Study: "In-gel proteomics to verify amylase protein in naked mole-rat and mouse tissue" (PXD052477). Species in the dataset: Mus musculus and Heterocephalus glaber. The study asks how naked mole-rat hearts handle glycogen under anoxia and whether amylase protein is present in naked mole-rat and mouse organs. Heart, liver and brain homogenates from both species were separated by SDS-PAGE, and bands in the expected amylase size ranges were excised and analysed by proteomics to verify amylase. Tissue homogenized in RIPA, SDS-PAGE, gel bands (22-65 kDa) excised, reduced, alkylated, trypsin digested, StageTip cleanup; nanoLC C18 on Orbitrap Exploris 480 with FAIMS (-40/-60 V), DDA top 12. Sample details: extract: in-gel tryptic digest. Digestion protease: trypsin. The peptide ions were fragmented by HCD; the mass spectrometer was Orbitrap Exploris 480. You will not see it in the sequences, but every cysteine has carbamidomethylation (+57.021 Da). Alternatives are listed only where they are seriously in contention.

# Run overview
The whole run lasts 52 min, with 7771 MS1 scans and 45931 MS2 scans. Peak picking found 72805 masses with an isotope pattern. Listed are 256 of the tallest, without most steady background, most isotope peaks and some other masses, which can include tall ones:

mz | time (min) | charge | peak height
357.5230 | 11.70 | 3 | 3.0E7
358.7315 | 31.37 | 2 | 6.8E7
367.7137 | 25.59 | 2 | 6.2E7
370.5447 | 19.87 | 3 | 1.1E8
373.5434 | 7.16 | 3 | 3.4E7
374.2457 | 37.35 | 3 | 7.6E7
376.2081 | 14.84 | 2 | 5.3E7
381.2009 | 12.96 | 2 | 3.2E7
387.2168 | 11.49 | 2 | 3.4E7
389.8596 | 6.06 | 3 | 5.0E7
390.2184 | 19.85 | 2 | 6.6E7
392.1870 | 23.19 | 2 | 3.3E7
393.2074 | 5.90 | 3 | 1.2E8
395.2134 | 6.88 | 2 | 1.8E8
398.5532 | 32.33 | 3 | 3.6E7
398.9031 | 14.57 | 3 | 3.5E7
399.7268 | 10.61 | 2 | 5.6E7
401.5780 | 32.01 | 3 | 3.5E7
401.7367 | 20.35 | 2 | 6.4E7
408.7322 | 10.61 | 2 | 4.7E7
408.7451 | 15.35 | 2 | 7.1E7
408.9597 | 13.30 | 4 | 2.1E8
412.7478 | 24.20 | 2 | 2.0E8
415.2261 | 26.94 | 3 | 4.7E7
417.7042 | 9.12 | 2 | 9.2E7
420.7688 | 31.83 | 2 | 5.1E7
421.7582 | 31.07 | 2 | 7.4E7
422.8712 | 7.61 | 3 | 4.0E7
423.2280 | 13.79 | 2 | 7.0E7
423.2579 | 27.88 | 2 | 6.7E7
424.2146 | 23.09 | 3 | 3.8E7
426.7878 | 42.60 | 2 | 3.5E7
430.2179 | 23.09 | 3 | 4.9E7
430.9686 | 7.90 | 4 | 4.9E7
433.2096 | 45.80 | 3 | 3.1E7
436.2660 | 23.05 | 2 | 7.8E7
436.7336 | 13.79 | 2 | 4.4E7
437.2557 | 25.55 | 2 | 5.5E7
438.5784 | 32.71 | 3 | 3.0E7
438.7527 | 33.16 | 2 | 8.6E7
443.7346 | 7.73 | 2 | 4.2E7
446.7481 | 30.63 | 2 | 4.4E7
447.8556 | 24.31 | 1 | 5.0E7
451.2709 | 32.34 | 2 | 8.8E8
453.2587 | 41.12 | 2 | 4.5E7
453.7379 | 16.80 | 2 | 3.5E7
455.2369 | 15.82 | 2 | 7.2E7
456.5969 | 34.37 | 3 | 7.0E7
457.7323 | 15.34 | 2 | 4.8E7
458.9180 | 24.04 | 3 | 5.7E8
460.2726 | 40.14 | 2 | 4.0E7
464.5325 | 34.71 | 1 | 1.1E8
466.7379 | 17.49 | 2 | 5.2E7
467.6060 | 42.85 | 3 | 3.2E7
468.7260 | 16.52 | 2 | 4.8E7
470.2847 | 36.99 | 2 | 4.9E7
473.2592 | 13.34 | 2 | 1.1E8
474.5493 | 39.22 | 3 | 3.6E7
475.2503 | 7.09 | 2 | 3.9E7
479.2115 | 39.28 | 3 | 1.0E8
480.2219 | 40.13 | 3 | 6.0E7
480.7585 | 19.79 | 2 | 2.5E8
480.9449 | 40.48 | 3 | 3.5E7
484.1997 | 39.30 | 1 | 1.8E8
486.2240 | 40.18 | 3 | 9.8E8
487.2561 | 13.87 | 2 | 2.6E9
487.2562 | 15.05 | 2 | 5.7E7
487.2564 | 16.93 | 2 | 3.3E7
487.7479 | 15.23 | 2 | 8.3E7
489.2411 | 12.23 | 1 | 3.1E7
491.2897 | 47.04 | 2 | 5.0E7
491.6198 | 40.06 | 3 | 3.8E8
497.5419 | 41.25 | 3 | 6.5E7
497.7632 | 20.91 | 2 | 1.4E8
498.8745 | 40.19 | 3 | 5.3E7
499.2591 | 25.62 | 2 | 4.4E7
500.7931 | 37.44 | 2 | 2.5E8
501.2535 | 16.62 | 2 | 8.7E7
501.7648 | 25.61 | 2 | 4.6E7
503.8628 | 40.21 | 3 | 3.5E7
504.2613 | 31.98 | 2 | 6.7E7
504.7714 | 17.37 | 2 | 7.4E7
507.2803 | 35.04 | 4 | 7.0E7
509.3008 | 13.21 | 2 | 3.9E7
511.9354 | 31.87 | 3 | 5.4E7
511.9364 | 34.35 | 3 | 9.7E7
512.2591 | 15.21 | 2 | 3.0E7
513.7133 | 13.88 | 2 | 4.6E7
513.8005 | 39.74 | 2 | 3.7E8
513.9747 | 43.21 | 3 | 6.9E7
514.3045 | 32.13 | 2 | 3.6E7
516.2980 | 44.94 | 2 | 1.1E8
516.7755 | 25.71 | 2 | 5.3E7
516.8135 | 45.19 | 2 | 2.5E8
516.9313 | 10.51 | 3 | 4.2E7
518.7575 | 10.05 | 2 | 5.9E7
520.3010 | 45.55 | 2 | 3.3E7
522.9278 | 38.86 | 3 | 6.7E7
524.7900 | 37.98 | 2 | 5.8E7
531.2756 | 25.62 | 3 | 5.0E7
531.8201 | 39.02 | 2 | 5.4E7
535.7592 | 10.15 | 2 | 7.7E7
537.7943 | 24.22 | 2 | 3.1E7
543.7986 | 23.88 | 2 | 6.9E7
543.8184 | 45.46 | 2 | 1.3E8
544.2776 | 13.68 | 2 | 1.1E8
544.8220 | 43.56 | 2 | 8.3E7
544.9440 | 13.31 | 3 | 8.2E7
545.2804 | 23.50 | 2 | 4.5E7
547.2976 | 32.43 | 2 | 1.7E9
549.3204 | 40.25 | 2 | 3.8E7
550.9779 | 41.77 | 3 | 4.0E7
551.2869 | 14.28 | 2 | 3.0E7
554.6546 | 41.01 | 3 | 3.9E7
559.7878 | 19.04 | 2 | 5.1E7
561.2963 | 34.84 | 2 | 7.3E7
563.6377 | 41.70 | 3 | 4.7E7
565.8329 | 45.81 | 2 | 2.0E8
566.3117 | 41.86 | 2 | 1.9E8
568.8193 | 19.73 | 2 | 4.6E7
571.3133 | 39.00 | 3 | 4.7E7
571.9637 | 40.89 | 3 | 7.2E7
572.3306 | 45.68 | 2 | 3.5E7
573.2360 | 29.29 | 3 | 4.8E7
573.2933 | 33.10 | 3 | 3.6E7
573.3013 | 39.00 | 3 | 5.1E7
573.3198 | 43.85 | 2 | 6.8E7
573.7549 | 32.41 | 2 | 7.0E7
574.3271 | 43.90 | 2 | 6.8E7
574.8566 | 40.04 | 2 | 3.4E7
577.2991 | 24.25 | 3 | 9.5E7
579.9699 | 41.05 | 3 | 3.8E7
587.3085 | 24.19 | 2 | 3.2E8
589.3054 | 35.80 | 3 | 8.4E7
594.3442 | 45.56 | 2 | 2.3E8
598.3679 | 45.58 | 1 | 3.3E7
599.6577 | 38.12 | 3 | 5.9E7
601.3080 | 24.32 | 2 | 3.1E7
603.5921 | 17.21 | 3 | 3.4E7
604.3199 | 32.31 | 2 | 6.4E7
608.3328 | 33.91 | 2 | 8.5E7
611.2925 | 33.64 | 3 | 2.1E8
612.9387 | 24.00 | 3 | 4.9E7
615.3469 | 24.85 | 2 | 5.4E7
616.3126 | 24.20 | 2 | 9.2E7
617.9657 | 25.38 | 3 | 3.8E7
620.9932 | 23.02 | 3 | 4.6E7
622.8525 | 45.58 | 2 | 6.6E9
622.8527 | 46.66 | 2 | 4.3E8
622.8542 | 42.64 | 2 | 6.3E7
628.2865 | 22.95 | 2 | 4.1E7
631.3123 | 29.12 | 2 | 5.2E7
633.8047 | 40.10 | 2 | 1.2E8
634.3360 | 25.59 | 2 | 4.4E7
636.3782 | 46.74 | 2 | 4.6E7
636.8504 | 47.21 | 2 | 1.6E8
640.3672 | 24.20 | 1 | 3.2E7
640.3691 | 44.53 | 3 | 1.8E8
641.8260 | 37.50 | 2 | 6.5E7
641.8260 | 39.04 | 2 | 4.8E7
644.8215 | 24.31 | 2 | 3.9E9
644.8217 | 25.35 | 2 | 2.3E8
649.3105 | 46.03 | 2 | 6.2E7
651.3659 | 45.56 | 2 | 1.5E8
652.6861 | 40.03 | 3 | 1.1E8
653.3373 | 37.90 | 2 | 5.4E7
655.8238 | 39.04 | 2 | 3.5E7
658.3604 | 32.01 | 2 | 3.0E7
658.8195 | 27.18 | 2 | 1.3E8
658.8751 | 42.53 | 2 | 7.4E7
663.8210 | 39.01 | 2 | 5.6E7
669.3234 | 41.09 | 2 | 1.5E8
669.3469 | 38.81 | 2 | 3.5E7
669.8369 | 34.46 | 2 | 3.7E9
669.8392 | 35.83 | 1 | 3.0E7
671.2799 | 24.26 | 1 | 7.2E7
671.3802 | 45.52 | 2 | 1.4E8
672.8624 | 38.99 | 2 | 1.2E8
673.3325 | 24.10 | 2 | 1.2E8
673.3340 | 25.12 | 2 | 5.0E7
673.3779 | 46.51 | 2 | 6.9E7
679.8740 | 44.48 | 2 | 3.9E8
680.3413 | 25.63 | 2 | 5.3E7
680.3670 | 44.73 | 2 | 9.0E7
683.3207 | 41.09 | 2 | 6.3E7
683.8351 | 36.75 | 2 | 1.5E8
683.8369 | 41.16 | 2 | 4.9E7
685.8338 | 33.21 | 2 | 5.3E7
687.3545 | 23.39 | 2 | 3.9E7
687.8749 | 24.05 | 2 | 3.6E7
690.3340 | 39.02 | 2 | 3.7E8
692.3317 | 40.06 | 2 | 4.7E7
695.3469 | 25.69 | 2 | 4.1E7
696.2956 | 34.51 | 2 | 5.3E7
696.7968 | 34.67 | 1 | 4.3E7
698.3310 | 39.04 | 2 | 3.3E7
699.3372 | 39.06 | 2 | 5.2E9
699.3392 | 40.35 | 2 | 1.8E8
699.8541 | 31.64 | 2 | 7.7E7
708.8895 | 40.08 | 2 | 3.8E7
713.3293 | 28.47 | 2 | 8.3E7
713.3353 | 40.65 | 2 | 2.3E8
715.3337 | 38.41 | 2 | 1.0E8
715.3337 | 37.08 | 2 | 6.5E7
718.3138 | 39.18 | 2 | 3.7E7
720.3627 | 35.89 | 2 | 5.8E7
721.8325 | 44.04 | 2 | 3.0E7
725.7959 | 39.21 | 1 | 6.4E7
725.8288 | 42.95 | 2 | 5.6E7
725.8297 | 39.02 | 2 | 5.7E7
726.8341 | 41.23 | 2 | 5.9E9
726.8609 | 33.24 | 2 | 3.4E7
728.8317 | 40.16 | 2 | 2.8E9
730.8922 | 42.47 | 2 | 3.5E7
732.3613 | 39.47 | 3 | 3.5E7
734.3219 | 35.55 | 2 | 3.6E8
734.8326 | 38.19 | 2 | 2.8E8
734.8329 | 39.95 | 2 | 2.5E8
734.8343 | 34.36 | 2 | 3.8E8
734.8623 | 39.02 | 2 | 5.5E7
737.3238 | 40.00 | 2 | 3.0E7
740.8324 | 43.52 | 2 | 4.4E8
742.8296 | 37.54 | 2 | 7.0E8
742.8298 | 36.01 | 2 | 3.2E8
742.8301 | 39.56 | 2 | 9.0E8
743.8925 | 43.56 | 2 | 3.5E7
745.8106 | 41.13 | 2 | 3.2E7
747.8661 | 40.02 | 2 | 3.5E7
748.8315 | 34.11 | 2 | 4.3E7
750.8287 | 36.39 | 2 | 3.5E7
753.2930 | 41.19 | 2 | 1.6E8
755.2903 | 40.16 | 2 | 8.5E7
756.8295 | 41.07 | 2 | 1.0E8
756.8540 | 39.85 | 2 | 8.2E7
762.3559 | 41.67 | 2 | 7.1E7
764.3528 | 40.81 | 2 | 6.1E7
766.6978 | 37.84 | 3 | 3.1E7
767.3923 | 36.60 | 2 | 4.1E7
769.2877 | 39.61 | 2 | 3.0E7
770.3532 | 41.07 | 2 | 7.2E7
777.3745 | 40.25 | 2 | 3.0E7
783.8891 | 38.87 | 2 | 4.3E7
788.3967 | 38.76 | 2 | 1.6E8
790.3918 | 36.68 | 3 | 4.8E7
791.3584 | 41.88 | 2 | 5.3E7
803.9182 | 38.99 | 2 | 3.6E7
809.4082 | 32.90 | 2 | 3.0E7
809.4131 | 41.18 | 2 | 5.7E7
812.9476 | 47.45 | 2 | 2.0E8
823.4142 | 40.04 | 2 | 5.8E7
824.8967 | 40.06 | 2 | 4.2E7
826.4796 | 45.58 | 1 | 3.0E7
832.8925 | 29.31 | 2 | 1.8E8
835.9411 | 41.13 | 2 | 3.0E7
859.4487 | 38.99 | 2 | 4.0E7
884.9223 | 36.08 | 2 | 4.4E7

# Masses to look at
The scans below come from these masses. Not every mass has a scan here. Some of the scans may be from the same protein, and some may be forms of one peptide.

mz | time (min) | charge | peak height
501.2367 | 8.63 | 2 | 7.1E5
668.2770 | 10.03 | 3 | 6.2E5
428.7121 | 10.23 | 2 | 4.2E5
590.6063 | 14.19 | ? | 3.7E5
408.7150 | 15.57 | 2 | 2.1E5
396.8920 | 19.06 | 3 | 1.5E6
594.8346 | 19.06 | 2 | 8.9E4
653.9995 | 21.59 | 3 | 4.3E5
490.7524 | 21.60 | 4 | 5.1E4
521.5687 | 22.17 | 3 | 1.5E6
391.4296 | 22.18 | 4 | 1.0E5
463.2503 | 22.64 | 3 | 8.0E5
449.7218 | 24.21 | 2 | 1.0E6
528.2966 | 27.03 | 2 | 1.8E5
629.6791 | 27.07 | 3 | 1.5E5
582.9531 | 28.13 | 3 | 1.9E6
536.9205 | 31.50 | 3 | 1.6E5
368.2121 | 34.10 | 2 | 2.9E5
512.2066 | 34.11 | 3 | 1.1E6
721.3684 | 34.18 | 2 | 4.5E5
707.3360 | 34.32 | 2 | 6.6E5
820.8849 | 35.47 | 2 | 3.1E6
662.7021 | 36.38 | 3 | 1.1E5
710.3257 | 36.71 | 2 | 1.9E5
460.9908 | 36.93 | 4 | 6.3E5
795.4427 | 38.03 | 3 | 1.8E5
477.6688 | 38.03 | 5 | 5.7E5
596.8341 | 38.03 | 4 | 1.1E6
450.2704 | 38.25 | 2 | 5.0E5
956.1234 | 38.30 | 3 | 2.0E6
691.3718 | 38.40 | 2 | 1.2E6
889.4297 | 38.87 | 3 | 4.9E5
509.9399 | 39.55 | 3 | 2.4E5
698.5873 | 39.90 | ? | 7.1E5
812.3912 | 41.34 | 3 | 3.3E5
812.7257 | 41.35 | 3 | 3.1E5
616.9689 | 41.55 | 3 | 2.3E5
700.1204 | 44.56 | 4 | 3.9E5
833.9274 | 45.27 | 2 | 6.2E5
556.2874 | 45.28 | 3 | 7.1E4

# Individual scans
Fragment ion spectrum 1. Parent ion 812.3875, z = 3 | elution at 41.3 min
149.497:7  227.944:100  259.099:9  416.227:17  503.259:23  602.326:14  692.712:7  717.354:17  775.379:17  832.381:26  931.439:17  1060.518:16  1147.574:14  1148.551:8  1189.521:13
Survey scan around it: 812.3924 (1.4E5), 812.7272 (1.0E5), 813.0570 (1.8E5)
Ions assigned: y(4)+ 416.227, y(5)+ +S 503.259, y(6)+ +V 602.326, y(7)+ +D 717.354, y(8)+ +D 832.381, y(9)+ +V 931.439, y(11)+ +EE 1189.521, b(7)+ 775.379, b(10)+ +PFQ 1147.574
Proposed peptide: KTEELSSPFQVEEVDDVSPGSR
Posterior probability: 90%

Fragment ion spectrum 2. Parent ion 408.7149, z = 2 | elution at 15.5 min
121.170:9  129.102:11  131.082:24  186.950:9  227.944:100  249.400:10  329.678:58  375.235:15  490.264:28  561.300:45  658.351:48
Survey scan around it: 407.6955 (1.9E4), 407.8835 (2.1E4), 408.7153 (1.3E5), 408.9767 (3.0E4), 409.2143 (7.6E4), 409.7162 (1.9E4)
Ions assigned: y(3)+ +LSR 375.235, y(4)+ +D 490.264, y(5)+ +A 561.300, y(6)+ +P 658.351, y(6)++ 329.678, a(2)+ 131.082
Proposed peptide: SAPADLSR
Posterior probability: 95%

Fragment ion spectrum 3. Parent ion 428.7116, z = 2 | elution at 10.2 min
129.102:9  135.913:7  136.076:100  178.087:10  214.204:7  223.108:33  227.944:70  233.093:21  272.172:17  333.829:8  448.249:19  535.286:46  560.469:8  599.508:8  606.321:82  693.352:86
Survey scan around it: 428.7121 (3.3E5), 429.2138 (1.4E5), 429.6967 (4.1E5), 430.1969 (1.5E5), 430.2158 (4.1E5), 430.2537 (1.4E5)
Ions assigned: y(4)+ 448.249, y(5)+ +S 535.286, y(6)+ +A 606.321, y(7)+ +S 693.352, b(2)-H2O+ 233.093, a(2)+ 223.108, imm(Y) 136.076
Proposed peptide: YSASATTR
Posterior probability: 99%

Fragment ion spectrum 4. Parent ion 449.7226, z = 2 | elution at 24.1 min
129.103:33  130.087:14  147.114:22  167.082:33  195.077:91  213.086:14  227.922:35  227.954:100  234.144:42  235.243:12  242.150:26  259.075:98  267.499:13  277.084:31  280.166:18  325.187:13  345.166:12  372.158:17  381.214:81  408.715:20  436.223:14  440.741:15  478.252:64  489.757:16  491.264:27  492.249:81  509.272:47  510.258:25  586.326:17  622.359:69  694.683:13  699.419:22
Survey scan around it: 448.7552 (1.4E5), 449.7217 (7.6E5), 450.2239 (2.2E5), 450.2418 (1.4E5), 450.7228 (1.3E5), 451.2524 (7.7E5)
Ions assigned: y(1)+ +K 147.114, y(2)+ +S 234.144, y(3)+ +F 381.214, y(4)+ +Q 509.272, y(5)+ +I 622.359, b(2)+ +EM(ox) 277.084, y(1)-H2O+ 129.103, y(1)-NH3+ 130.087, y(4)-H2O+ 491.264, y(4)-NH3+ 492.249, b(2)-CH4SO+ 213.086, b(2)-H2O+ 259.075, b(3)-H2O+ 372.158, internal-IQ 242.150
Proposed peptide: EM(ox)IQFSK
Posterior probability: 99%

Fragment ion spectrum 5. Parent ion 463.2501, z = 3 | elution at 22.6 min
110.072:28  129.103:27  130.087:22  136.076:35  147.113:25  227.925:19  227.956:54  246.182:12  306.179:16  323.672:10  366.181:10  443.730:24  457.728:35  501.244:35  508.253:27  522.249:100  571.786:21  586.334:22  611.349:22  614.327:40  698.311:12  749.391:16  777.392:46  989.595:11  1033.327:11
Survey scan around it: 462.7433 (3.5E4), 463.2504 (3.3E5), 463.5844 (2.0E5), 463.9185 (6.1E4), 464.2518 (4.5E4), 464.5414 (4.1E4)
Ions assigned: y(1)+ +K 147.113, y(2)+ +V 246.182, y(5)+ +HEV 611.349, y(5)++ 306.179, b(5)+ 501.244, b(6)+ +L 614.327, b(7)+ +Y 777.392, b(8)++ +H 457.728, b(9)++ +E 522.249, b(10)++ +V 571.786, y(1)-H2O+ 129.103, y(1)-NH3+ 130.087, a(6)+ 586.334, a(7)+ 749.391, imm(H) 110.072, imm(Y) 136.076
Proposed peptide: ARSEGLYHEVVK
Posterior probability: 99%

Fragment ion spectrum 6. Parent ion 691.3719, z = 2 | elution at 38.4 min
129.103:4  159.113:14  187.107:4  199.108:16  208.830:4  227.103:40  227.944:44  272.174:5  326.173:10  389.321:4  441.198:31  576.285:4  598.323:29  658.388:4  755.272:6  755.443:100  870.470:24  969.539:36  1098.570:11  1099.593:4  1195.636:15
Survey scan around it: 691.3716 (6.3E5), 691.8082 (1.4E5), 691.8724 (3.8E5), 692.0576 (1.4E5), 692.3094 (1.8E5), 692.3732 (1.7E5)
Ions assigned: y(2)+ +PR 272.174, y(6)+ 658.388, y(7)+ +P 755.443, y(8)+ +D 870.470, y(9)+ +V 969.539, y(10)+ +E 1098.570, y(11)+ +P 1195.636, y(11)++ 598.323, b(2)+ +SV 187.107, a(2)+ 159.113, internal-PE-CO 199.108, internal-PE 227.103, internal-VPE 326.173, internal-PEVD 441.198
Proposed peptide: SVPEVDPATTIPR
Posterior probability: 99%

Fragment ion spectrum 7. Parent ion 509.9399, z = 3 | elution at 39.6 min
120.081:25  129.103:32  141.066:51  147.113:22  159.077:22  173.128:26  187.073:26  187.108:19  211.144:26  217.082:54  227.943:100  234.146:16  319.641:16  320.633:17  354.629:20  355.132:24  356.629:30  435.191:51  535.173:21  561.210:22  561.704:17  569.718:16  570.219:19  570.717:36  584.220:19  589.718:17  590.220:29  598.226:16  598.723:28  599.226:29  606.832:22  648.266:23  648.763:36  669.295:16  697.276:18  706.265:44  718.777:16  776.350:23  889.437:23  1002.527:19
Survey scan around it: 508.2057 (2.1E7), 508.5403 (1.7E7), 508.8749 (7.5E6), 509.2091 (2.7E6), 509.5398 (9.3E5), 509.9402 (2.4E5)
Ions assigned: y(7)+ 776.350, y(8)+ +L 889.437, y(9)+ +L 1002.527, y(11)++ +PL 606.832, b(2)+ +SE 217.082
Proposed peptide: SEVPLLLDGEKDGR
Posterior probability: 80%

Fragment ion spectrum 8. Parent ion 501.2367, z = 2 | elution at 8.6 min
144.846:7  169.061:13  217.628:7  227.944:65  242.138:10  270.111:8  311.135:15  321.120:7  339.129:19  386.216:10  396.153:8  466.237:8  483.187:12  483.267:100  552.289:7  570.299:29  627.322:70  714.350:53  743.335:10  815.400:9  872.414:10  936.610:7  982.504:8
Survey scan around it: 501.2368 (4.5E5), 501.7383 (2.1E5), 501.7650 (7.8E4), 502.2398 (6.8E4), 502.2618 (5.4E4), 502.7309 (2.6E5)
Ions assigned: y(4)+ 386.216, y(5)+ +P 483.267, y(5)++ 242.138, y(6)+ +S 570.299, y(7)+ +G 627.322, y(8)+ +S 714.350, y(9)+ +T 815.400, y(10)+ +G 872.414, y(5)-NH3+ 466.237, y(6)-H2O+ 552.289, b(2)-H2O+ 169.061, b(3)-H2O+ 270.111
Proposed peptide: EGTSGSPGGPR
Posterior probability: 99%

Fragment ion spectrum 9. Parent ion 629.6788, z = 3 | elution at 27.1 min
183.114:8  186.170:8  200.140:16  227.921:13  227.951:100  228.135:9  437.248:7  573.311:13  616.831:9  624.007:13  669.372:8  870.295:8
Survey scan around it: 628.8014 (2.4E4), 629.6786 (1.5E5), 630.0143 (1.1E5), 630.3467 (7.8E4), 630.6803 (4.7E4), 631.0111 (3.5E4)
Ions assigned: y(10)++ 573.311, y(11)++ +S 616.831, b(2)+ +QV 228.135, b(4)-H2O+ 437.248, a(2)+ 200.140, precursor-NH3+++ 624.007
Proposed peptide: QVVQSISAQQEKETIAK
Posterior probability: 60%

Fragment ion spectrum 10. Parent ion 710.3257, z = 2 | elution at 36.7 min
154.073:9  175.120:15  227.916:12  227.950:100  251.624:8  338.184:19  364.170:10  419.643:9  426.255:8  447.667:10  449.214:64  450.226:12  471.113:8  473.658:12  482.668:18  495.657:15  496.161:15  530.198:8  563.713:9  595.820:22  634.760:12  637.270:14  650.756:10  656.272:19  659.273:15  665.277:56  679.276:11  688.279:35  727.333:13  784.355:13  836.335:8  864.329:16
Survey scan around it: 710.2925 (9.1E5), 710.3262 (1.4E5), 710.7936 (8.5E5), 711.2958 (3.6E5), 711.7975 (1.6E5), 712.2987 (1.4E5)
Ions assigned: none made
Proposed peptide: unidentified

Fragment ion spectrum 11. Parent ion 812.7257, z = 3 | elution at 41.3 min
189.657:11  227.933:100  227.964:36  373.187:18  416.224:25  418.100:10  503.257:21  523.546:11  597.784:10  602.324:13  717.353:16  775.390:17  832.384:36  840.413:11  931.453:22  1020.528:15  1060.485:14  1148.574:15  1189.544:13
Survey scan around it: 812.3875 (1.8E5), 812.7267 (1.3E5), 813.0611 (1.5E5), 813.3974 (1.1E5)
Ions assigned: y(4)+ 416.224, y(5)+ +S 503.257, y(6)+ +V 602.324, y(7)+ +D 717.353, y(8)+ +D 832.384, y(9)+ +V 931.453, y(10)+ +E 1060.485, y(11)+ +E 1189.544, b(7)+ 775.390, internal-PFQ 373.187
Proposed peptide: KTEELSSPFQVEEVDDVSPGSR with an M+1 precursor
Posterior probability: 90%

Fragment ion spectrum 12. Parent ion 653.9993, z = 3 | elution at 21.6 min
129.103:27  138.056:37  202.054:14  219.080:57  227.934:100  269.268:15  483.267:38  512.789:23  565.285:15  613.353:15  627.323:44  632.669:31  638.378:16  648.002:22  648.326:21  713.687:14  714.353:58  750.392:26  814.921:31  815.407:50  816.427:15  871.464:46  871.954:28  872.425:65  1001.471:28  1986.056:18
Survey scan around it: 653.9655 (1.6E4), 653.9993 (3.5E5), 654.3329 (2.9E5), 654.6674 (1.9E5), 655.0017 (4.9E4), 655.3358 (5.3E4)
Against scan 8, this peptide measures about 958.52 Da heavier. Recurring here: scan 8's y(5)+, y(7)+, y(8)+, y(9)+ and y(10)+.
Ions assigned: y(5)+ 483.267, y(7)+ +GS 627.323, y(8)+ +S 714.353, y(9)+ +T 815.407, y(10)+ +G 872.425, y(11)+ +E 1001.471, y(12)++ +K 565.285, y(15)++ +KLE 750.392, y(16)++ +E 814.921, y(17)++ +I 871.464, b(2)+ +AM(ox) 219.080, precursor-CH4SO+++ 632.669, precursor-H2O+++ 648.002, precursor-NH3+++ 648.326
Proposed peptide: AM(ox)IEKLEKEGTSGSPGGPR
Posterior probability: 99%

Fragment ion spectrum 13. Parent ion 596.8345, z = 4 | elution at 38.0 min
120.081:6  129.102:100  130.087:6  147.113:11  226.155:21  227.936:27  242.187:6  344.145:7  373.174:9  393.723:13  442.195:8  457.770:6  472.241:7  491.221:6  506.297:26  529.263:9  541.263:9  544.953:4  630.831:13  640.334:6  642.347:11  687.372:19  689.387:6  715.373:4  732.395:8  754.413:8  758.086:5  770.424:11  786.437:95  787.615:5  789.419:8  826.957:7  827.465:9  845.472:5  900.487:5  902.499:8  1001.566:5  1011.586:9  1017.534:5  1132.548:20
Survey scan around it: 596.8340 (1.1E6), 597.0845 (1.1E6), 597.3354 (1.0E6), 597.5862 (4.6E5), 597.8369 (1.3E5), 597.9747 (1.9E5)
Ions assigned: y(1)+ +K 147.113, y(6)+ 689.387, y(7)+ +P 786.437, y(7)++ 393.723, y(8)++ +K 457.770, y(9)+ +P 1011.586, y(9)++ 506.297, y(14)++ 770.424, b(2)+ +LK 242.187, b(4)+ +DD 472.241, b(6)+ +LF 732.395, b(7)+ +L 845.472, b(8)+ +G 902.499, b(9)+ +V 1001.566, b(12)++ +KED 687.372, y(1)-H2O+ 129.102, y(1)-NH3+ 130.087, b(6)-NH3+ 715.373, b(7)-H2O+ 827.465, internal-PK 226.155, internal-DDL 344.145, internal-KED 373.174, internal-PSQE 442.195, internal-PSQEV 541.263, internal-PSQEVV 640.334, imm(F) 120.081
Proposed peptide: LKDDLFLGVKEDPKPSQEVVK
Posterior probability: 99%

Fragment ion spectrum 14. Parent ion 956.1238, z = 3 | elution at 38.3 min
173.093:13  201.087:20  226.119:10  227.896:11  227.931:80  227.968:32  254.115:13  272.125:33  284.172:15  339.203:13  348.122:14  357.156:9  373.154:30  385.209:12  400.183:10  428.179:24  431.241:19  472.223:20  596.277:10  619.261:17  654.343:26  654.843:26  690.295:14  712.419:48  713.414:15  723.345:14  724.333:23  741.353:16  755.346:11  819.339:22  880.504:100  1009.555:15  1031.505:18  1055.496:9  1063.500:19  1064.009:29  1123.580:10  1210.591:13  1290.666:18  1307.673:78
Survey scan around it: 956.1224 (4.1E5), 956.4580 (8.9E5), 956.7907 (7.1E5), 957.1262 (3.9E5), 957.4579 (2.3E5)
Ions assigned: y(2)+ +HK 284.172, y(3)+ +F 431.241, y(6)+ +PAL 712.419, y(8)+ +PA 880.504, y(9)+ +E 1009.555, y(10)+ +N 1123.580, y(12)+ +PS 1307.673, y(12)++ 654.343, y(19)++ 1063.500, b(2)+ +EA 201.087, b(3)+ +A 272.125, b(4)+ +L 385.209, b(7)+ +NNQ 741.353, y(19)-CH4SO++ 1031.505, b(3)-H2O+ 254.115, b(7)-H2O+ 723.345, b(7)-NH3+ 724.333, a(2)+ 173.093, internal-QP 226.119, internal-M(ox)AE 348.122, internal-QPM(ox) 373.154, internal-EPSN 428.179, internal-PM(ox)QV 472.223, internal-PM(ox)QVM(ox) 619.261, internal-PM(ox)QVM(ox)A 690.295, y(12)++ isotope 654.843, y(19)++ isotope 1064.009
Proposed peptide: EAALNNQPM(ox)QVM(ox)AEPSNEPAPALFHK
Posterior probability: 90%

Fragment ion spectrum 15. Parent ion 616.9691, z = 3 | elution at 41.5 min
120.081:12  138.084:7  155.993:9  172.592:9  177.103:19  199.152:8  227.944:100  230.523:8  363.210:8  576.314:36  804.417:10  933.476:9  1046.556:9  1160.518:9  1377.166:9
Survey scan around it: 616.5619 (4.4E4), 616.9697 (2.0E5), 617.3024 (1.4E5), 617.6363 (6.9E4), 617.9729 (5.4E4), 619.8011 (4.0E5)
Ions assigned: y(5)+ 576.314, y(7)+ +DL 804.417, y(8)+ +E 933.476, y(9)+ +L 1046.556, b(10)+ 1160.518, a(2)+ 177.103, imm(F) 120.081
Proposed peptide: GFM(ox)QSHVLEDLSQSVR
Posterior probability: 90%

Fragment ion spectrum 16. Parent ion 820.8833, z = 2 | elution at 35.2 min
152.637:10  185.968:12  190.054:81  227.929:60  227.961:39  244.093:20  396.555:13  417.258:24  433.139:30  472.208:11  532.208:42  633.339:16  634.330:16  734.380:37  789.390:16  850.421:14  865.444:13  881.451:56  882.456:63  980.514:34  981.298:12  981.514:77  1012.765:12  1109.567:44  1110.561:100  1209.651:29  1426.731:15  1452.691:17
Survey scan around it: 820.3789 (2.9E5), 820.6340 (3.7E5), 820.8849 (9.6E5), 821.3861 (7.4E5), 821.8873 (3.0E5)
Ions assigned: y(4)+ 417.258, y(7)+ +TSE 734.380, y(8)+ +F 881.451, y(9)+ +V 980.514, y(10)+ +E 1109.567, b(1)+ +(ac)-M(ox) 190.054, b(3)+ +EN 433.139, b(4)+ +V 532.208, internal-ENVE 472.208, y(8)+ isotope 882.456
Proposed peptide: (ac)-M(ox)ENVEVFTSEGKGR
Posterior probability: 99%

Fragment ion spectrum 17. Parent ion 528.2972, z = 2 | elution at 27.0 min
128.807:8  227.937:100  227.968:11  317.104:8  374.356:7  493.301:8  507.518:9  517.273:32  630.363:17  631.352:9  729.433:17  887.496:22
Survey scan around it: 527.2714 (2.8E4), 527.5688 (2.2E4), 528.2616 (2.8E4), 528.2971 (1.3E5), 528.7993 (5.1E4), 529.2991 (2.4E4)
Ions assigned: y(5)+ 517.273, y(6)+ +L 630.363, y(7)+ +V 729.433, y(9)+ +SA 887.496
Proposed peptide: APSAVLPSTGR
Posterior probability: 90%

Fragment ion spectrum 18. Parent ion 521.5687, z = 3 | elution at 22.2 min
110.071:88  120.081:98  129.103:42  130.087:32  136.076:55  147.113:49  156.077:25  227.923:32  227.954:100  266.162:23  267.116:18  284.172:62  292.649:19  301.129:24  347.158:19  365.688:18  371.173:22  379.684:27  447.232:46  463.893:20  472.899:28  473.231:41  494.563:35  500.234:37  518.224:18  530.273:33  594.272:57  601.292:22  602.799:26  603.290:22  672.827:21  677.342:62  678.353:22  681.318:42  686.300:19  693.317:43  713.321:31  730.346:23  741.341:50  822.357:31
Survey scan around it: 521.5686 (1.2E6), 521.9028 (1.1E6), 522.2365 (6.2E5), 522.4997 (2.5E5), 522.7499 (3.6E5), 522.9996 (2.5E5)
Ions assigned: y(1)+ +K 147.113, y(2)+ +H 284.172, y(3)+ +Y 447.232, y(4)+ +M(ox) 594.272, y(5)+ +F 741.341, y(5)++ 371.173, b(5)+ 693.317, b(5)++ 347.158, b(6)+ +E 822.357, y(1)-H2O+ 129.103, y(1)-NH3+ 130.087, y(2)-H2O+ 266.162, y(4)-CH4SO+ 530.273, y(5)-CH4SO+ 677.342, a(2)+ 267.116, precursor-CH4SO+++ 500.234, internal-YH 301.129, imm(H) 110.071, imm(F) 120.081, imm(Y) 136.076
Proposed peptide: M(ox)FRQNEFM(ox)YHK
Posterior probability: 99%

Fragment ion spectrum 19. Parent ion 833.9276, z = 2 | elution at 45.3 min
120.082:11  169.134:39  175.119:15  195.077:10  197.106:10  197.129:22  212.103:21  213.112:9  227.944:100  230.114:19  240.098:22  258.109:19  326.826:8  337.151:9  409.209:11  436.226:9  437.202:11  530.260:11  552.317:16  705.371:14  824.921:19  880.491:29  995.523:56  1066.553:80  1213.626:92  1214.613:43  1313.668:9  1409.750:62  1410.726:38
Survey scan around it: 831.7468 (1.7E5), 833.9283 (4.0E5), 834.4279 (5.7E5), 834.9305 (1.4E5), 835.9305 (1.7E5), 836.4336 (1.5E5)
Ions assigned: y(1)+ +R 175.119, y(4)+ +YTL 552.317, y(7)+ +TNL 880.491, y(8)+ +D 995.523, y(9)+ +A 1066.553, y(10)+ +F 1213.626, y(12)+ +PV 1409.750, y(12)++ 705.371, b(2)+ +QE 258.109, b(2)-H2O+ 240.098, b(3)-H2O+ 337.151, b(4)-H2O+ 436.226, b(4)-NH3+ 437.202, a(2)+ 230.114, precursor-H2O++ 824.921, internal-PV-CO 169.134, internal-PV 197.129, internal-PVFAD 530.260, imm(F) 120.082
Proposed peptide: QEPVFADTNLYTLR
Posterior probability: 99%

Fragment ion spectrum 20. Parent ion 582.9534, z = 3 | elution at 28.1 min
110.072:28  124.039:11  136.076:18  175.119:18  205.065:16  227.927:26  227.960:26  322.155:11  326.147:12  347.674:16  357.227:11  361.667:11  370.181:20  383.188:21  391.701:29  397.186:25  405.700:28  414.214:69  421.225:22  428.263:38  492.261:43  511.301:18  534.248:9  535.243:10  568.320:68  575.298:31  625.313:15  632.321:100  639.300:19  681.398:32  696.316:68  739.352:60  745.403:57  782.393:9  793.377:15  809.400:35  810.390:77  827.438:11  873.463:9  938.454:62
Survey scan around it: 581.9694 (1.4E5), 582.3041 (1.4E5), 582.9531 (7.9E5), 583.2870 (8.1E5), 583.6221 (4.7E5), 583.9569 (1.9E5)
Ions assigned: y(1)+ +R 175.119, y(2)+ +M(ox) 322.155, y(3)+ +V 421.225, y(4)+ +A 492.261, y(5)+ +M(ox) 639.300, y(6)+ +G 696.316, y(7)+ +L 809.400, b(3)+ +LYH 414.214, b(5)+ +PN 625.313, b(6)+ +N 739.352, b(6)++ 370.181, b(7)+ +A 810.390, b(7)++ 405.700, b(8)+ +Q 938.454, y(3)-CH4SO+ 357.227, y(4)-CH4SO+ 428.263, y(5)-CH4SO+ 575.298, y(6)-CH4SO+ 632.321, y(7)-CH4SO+ 745.403, y(8)-CH4SO+ 873.463, b(6)-NH3++ 361.667, b(7)-NH3++ 397.186, a(7)+ 782.393, internal-GM(ox) 205.065, internal-PNN 326.147, imm(H) 110.072, imm(Y) 136.076
Proposed peptide: LYHPNNAQLGM(ox)AVM(ox)R
Posterior probability: 99%

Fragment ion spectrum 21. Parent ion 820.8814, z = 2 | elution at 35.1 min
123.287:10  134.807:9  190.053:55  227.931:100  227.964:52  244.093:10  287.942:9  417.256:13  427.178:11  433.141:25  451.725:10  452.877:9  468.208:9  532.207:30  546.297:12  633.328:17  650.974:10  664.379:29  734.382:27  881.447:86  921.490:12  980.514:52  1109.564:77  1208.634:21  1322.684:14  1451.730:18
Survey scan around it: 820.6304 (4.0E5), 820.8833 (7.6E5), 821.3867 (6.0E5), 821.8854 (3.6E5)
Same precursor as scan 16 and at about the same time. Shared peaks include that scan's b(1)+, b(3)+, b(4)+, y(4)+, y(7)+, y(8)+, y(9)+ and y(10)+.
Ions assigned: y(4)+ 417.256, y(5)+ +E 546.297, y(6)+ +S 633.328, y(7)+ +T 734.382, y(8)+ +F 881.447, y(9)+ +V 980.514, y(10)+ +E 1109.564, y(11)+ +V 1208.634, y(12)+ +N 1322.684, y(13)+ +E 1451.730, b(1)+ +(ac)-M(ox) 190.053, b(3)+ +EN 433.141, b(4)+ +V 532.207, b(4)-CH4SO+ 468.208, internal-EN 244.093
Proposed peptide: (ac)-M(ox)ENVEVFTSEGKGR
Posterior probability: 99%

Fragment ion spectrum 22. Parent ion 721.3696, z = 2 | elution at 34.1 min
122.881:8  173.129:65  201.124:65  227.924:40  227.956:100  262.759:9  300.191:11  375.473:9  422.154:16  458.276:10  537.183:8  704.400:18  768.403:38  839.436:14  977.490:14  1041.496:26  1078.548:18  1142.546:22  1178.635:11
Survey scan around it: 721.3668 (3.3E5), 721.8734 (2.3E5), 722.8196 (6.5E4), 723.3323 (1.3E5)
Ions assigned: y(6)+ 768.403, y(7)+ +A 839.436, y(9)+ +SD 1041.496, y(10)+ +T 1142.546, b(2)+ +TV 201.124, b(3)+ +V 300.191, y(6)-CH4SO+ 704.400, y(9)-CH4SO+ 977.490, y(10)-CH4SO+ 1078.548, a(2)+ 173.129
Proposed peptide: TVVTSDAPM(ox)YLTK
Posterior probability: 90%

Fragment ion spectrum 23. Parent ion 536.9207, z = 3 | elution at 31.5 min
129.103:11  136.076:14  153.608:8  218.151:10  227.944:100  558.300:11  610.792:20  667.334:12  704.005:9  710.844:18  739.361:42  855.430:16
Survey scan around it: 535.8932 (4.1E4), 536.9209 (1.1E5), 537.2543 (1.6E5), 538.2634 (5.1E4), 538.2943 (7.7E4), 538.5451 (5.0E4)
Ions assigned: y(5)+ 558.300, y(10)++ 610.792, y(11)++ +I 667.334, y(12)++ +S 710.844, y(13)++ +G 739.361
Proposed peptide: MGSIFDREDQASPR
Posterior probability: 90%

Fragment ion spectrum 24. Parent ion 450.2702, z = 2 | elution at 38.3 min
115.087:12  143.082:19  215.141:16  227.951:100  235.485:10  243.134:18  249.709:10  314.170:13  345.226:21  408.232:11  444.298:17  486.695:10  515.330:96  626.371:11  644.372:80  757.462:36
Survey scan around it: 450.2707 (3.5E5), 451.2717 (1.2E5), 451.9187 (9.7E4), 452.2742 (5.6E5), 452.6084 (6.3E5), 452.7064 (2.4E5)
Ions assigned: y(3)+ +LGR 345.226, y(4)+ +V 444.298, y(5)+ +A 515.330, y(6)+ +E 644.372, y(7)+ +L 757.462, b(2)+ +AA 143.082, y(6)-H2O+ 626.371, a(2)+ 115.087, internal-LE-CO 215.141, internal-LE 243.134, internal-ALE 314.170
Proposed peptide: AALEAVLGR
Posterior probability: 99%

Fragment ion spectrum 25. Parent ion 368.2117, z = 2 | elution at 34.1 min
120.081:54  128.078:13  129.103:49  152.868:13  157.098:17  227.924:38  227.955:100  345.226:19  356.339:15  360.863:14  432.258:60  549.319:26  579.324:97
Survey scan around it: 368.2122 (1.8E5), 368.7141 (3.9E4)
Ions assigned: y(3)+ +GLR 345.226, y(4)+ +S 432.258, y(5)+ +F 579.324, b(2)+ +GV 157.098, a(2)+ 129.103, imm(F) 120.081
Proposed peptide: GVFSGLR
Posterior probability: 75%

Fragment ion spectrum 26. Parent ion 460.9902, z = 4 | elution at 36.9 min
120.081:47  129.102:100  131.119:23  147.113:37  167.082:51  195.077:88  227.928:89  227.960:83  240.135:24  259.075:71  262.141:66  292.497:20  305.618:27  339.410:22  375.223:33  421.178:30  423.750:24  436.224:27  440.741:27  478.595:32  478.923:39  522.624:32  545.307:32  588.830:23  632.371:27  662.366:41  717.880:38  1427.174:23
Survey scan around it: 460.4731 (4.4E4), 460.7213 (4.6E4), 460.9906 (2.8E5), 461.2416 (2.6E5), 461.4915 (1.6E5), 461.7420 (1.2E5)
Ions assigned: y(1)+ +K 147.113, y(2)+ +D 262.141, y(3)+ +I 375.223, y(5)+ +EK 632.371, y(7)++ +TL 423.750, y(9)++ +KD 545.307, y(10)++ +S 588.830, y(11)++ +F 662.366, y(1)-H2O+ 129.102, y(12)-NH3++ 717.880, b(2)-H2O+ 259.075, imm(F) 120.081
Proposed peptide: EM(ox)IQFSKDTLEKIDK
Posterior probability: 99%

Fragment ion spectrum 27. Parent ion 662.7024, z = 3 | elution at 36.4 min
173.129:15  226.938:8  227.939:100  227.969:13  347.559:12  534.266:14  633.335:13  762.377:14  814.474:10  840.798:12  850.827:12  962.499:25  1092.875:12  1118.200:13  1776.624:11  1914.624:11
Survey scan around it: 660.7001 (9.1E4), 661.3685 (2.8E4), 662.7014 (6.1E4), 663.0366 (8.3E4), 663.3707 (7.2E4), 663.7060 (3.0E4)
Ions assigned: y(5)+ 534.266, y(6)+ +V 633.335, y(7)+ +E 762.377, y(9)+ +SL 962.499, b(7)+ 814.474, a(2)+ 173.129
Proposed peptide: TVKDKEIPISLEVSQGSR
Posterior probability: 90%

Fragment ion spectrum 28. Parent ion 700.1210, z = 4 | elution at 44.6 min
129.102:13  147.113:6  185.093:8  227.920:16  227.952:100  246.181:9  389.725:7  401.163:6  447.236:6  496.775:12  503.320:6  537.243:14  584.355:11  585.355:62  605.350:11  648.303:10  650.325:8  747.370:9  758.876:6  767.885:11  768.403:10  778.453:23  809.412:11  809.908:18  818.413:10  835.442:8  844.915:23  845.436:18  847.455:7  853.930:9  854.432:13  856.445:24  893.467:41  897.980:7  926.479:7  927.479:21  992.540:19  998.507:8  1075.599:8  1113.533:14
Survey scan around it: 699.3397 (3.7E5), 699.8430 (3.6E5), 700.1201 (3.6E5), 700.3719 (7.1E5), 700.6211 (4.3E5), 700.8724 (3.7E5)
Ions assigned: y(1)+ +K 147.113, y(2)+ +V 246.181, y(4)+ +KE 503.320, y(7)+ +GAF 778.453, y(7)++ 389.725, y(8)+ +D 893.467, y(8)++ 447.236, y(9)+ +V 992.540, y(9)++ 496.775, y(17)++ 897.980, b(2)+ +(ac)-AA 185.093, b(6)+ 537.243, b(7)+ +I 650.325, b(9)+ +GK 835.442, b(16)++ 767.885, b(17)++ +T 818.413, b(18)++ +A 853.930, y(1)-H2O+ 129.102, b(16)-H2O++ 758.876, b(17)-H2O++ 809.412, b(17)-NH3++ 809.908, b(18)-H2O++ 844.915, b(18)++ isotope 854.432
Proposed peptide: (ac)-AAGSAHIGKPAPDFTATAVVDGAFKEVK
Posterior probability: 99%

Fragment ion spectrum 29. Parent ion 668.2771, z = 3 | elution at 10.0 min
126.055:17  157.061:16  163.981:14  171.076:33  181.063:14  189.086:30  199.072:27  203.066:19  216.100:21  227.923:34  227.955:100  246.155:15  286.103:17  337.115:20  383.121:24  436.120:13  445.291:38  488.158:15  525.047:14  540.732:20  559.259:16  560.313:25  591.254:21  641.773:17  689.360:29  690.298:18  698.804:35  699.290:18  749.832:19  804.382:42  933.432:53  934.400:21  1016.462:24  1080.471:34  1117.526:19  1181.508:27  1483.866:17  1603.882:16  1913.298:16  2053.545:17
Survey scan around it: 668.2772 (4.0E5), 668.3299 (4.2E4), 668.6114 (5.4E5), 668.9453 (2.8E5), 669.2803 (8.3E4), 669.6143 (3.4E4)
Ions assigned: y(2)+ +AR 246.155, y(4)+ +AK 445.291, y(5)+ +D 560.313, y(6)+ +E 689.360, y(7)+ +D 804.382, y(8)+ +E 933.432, y(9)+ +M(ox) 1080.471, y(9)++ 540.732, y(10)+ +T 1181.508, y(10)++ 591.254, y(11)++ +T 641.773, y(12)++ +N 698.804, y(9)-CH4SO+ 1016.462, y(10)-CH4SO++ 559.259, y(12)-NH3++ 690.298, b(2)-H2O+ 199.072, b(3)-H2O+ 286.103, b(5)-H2O+ 488.158, a(2)+ 189.086, internal-SD 203.066
Proposed peptide: ESSDSTNTTM(ox)EDEDAKAR
Posterior probability: 99%

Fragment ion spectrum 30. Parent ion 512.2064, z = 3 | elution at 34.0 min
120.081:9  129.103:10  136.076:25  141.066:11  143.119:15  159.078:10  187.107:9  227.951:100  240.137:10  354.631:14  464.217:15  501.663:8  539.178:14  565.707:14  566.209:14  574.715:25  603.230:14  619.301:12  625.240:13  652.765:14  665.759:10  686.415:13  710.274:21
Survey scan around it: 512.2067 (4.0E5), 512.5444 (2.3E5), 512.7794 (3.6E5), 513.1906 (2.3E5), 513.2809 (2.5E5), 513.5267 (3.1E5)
Ions assigned: none made
Proposed peptide: no reliable match

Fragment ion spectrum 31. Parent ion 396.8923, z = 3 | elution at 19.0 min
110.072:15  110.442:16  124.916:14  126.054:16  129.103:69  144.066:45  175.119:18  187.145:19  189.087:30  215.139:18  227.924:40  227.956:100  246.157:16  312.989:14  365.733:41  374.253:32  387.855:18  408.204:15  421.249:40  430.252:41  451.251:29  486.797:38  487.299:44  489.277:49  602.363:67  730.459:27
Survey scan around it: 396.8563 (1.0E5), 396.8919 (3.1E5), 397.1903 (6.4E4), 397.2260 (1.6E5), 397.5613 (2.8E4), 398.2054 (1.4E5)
Ions assigned: y(1)+ +R 175.119, y(2)+ +A 246.157, y(3)+ +K 374.253, y(4)+ +D 489.277, y(5)+ +I 602.363, y(6)+ +K 730.459, y(6)++ 365.733, y(7)++ +E 430.252, y(8)++ +L 486.797, y(7)-H2O++ 421.249, a(2)+ 189.087, internal-TL-CO 187.145, internal-TL 215.139, y(8)++ isotope 487.299
Proposed peptide: DTLEKIDKAR
Posterior probability: 99%

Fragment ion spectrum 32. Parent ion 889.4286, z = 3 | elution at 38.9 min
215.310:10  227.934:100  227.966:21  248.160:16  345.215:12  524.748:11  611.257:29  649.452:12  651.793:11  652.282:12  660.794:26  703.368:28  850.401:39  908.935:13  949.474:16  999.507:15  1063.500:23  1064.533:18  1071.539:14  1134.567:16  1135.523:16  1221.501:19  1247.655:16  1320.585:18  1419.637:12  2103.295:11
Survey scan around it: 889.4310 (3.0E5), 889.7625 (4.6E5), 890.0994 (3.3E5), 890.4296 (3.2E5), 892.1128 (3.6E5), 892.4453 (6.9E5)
Ions assigned: y(2)+ +TK 248.160, y(7)+ 703.368, y(8)+ +M(ox) 850.401, y(9)+ +V 949.474, y(10)+ +N 1063.500, y(11)+ +A 1134.567, y(12)+ +L 1247.655, b(11)+ 1221.501, b(11)++ 611.257, b(12)+ +V 1320.585, b(12)++ 660.794, b(13)+ +V 1419.637, b(17)++ 908.935, y(20)-NH3++ 1064.533, b(12)-H2O++ 651.793, b(12)-NH3++ 652.282
Proposed peptide: STDM(ox)APSRETEVVLANVM(ox)GPATETK
Posterior probability: 90%

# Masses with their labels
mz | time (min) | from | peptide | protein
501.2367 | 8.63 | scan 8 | EGTSGSPGGPR | Smoothelin (G5BBU1)
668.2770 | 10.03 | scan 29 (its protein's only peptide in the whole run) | ESSDSTNTTM(ox)EDEDAKAR | Camk2b (rests on one peptide)
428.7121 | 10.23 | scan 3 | YSASATTR | Synm
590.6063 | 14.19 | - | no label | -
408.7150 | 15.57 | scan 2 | SAPADLSR | Map4
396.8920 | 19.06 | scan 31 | DTLEKIDKAR | SMYD1
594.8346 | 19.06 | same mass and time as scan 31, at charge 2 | DTLEKIDKAR | SMYD1
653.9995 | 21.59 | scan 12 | AM(ox)IEKLEKEGTSGSPGGPR | Smoothelin (G5BBU1)
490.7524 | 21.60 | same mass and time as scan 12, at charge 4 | AM(ox)IEKLEKEGTSGSPGGPR | Smoothelin (G5BBU1)
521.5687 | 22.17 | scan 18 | M(ox)FRQNEFM(ox)YHK | SMYD1
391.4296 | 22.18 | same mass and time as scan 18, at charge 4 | M(ox)FRQNEFM(ox)YHK | SMYD1
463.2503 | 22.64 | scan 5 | ARSEGLYHEVVK | SMYD1
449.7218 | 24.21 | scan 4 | EM(ox)IQFSK | SMYD1
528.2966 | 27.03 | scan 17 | APSAVLPSTGR | Map4
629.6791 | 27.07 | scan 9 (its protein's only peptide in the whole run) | QVVQSISAQQEKETIAK (uncertain) | Atp5f1, if the peptide is right (rests on one peptide)
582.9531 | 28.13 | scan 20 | LYHPNNAQLGM(ox)AVM(ox)R | SMYD1
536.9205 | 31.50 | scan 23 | MGSIFDREDQASPR | Smoothelin (G5BBU1)
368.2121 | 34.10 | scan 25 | GVFSGLR (uncertain) | Bgn (or a close relative), if the peptide is right
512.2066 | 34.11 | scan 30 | no label | -
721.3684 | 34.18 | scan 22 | TVVTSDAPM(ox)YLTK | Synm
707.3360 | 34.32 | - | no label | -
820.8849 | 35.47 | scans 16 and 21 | (ac)-M(ox)ENVEVFTSEGKGR | SMYD1
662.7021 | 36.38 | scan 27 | TVKDKEIPISLEVSQGSR | Synm
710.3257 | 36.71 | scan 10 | no label | -
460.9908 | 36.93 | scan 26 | EM(ox)IQFSKDTLEKIDK | SMYD1
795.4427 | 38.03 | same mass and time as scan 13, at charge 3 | LKDDLFLGVKEDPKPSQEVVK | SMYD1
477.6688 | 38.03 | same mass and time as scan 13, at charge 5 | LKDDLFLGVKEDPKPSQEVVK | SMYD1
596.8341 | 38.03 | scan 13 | LKDDLFLGVKEDPKPSQEVVK | SMYD1
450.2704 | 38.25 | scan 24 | AALEAVLGR | Synm
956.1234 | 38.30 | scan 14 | EAALNNQPM(ox)QVM(ox)AEPSNEPAPALFHK | SMYD1
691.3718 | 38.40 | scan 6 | SVPEVDPATTIPR | Tom1l2
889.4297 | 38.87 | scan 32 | STDM(ox)APSRETEVVLANVM(ox)GPATETK | Map4
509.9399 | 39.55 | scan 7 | SEVPLLLDGEKDGR (uncertain) | Map4, if the peptide is right
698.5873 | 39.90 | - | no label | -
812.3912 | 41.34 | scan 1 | KTEELSSPFQVEEVDDVSPGSR | Synm
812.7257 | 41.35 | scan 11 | KTEELSSPFQVEEVDDVSPGSR with an M+1 precursor | Synm
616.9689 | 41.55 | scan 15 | GFM(ox)QSHVLEDLSQSVR | Synm
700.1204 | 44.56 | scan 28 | (ac)-AAGSAHIGKPAPDFTATAVVDGAFKEVK | Prdx2
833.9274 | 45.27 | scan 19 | QEPVFADTNLYTLR | SMYD1
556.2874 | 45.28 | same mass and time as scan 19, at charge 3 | QEPVFADTNLYTLR | SMYD1

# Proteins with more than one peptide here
- Scans 1, 3, 11, 15, 22, 24 and 27: 6 peptides of Synemin isoform X1 (Synm, A0AAX6TDJ0, Heterocephalus glaber). These scans cover residues 128-136, 401-408, 449-461, 569-586, 760-781 and 1104-1119 of its 1548 residues.
- Scans 2, 17 and 32: 3 peptides of Microtubule-associated protein (Map4, A0AAX6NR43, Heterocephalus glaber). These scans cover residues 249-273, 1447-1457 and 1932-1939 of its 2245 residues. Scan 7 may belong here too.
- Scans 4, 5, 13, 14, 16, 18, 19, 20, 21, 26 and 31: 10 peptides of [histone H3]-lysine(4) N-trimethyltransferase (SMYD1, A0A0P6JCR5, Heterocephalus glaber). These scans cover residues 6-19, 283-330, 339-352, 384-398, 450-460 and 463-488 of its 490 residues.
- Scans 8, 12 and 23: 3 peptides of Smoothelin (GW7_17658, G5BBU1, Heterocephalus glaber). These scans cover residues 796-809 and 844-862 of its 1018 residues.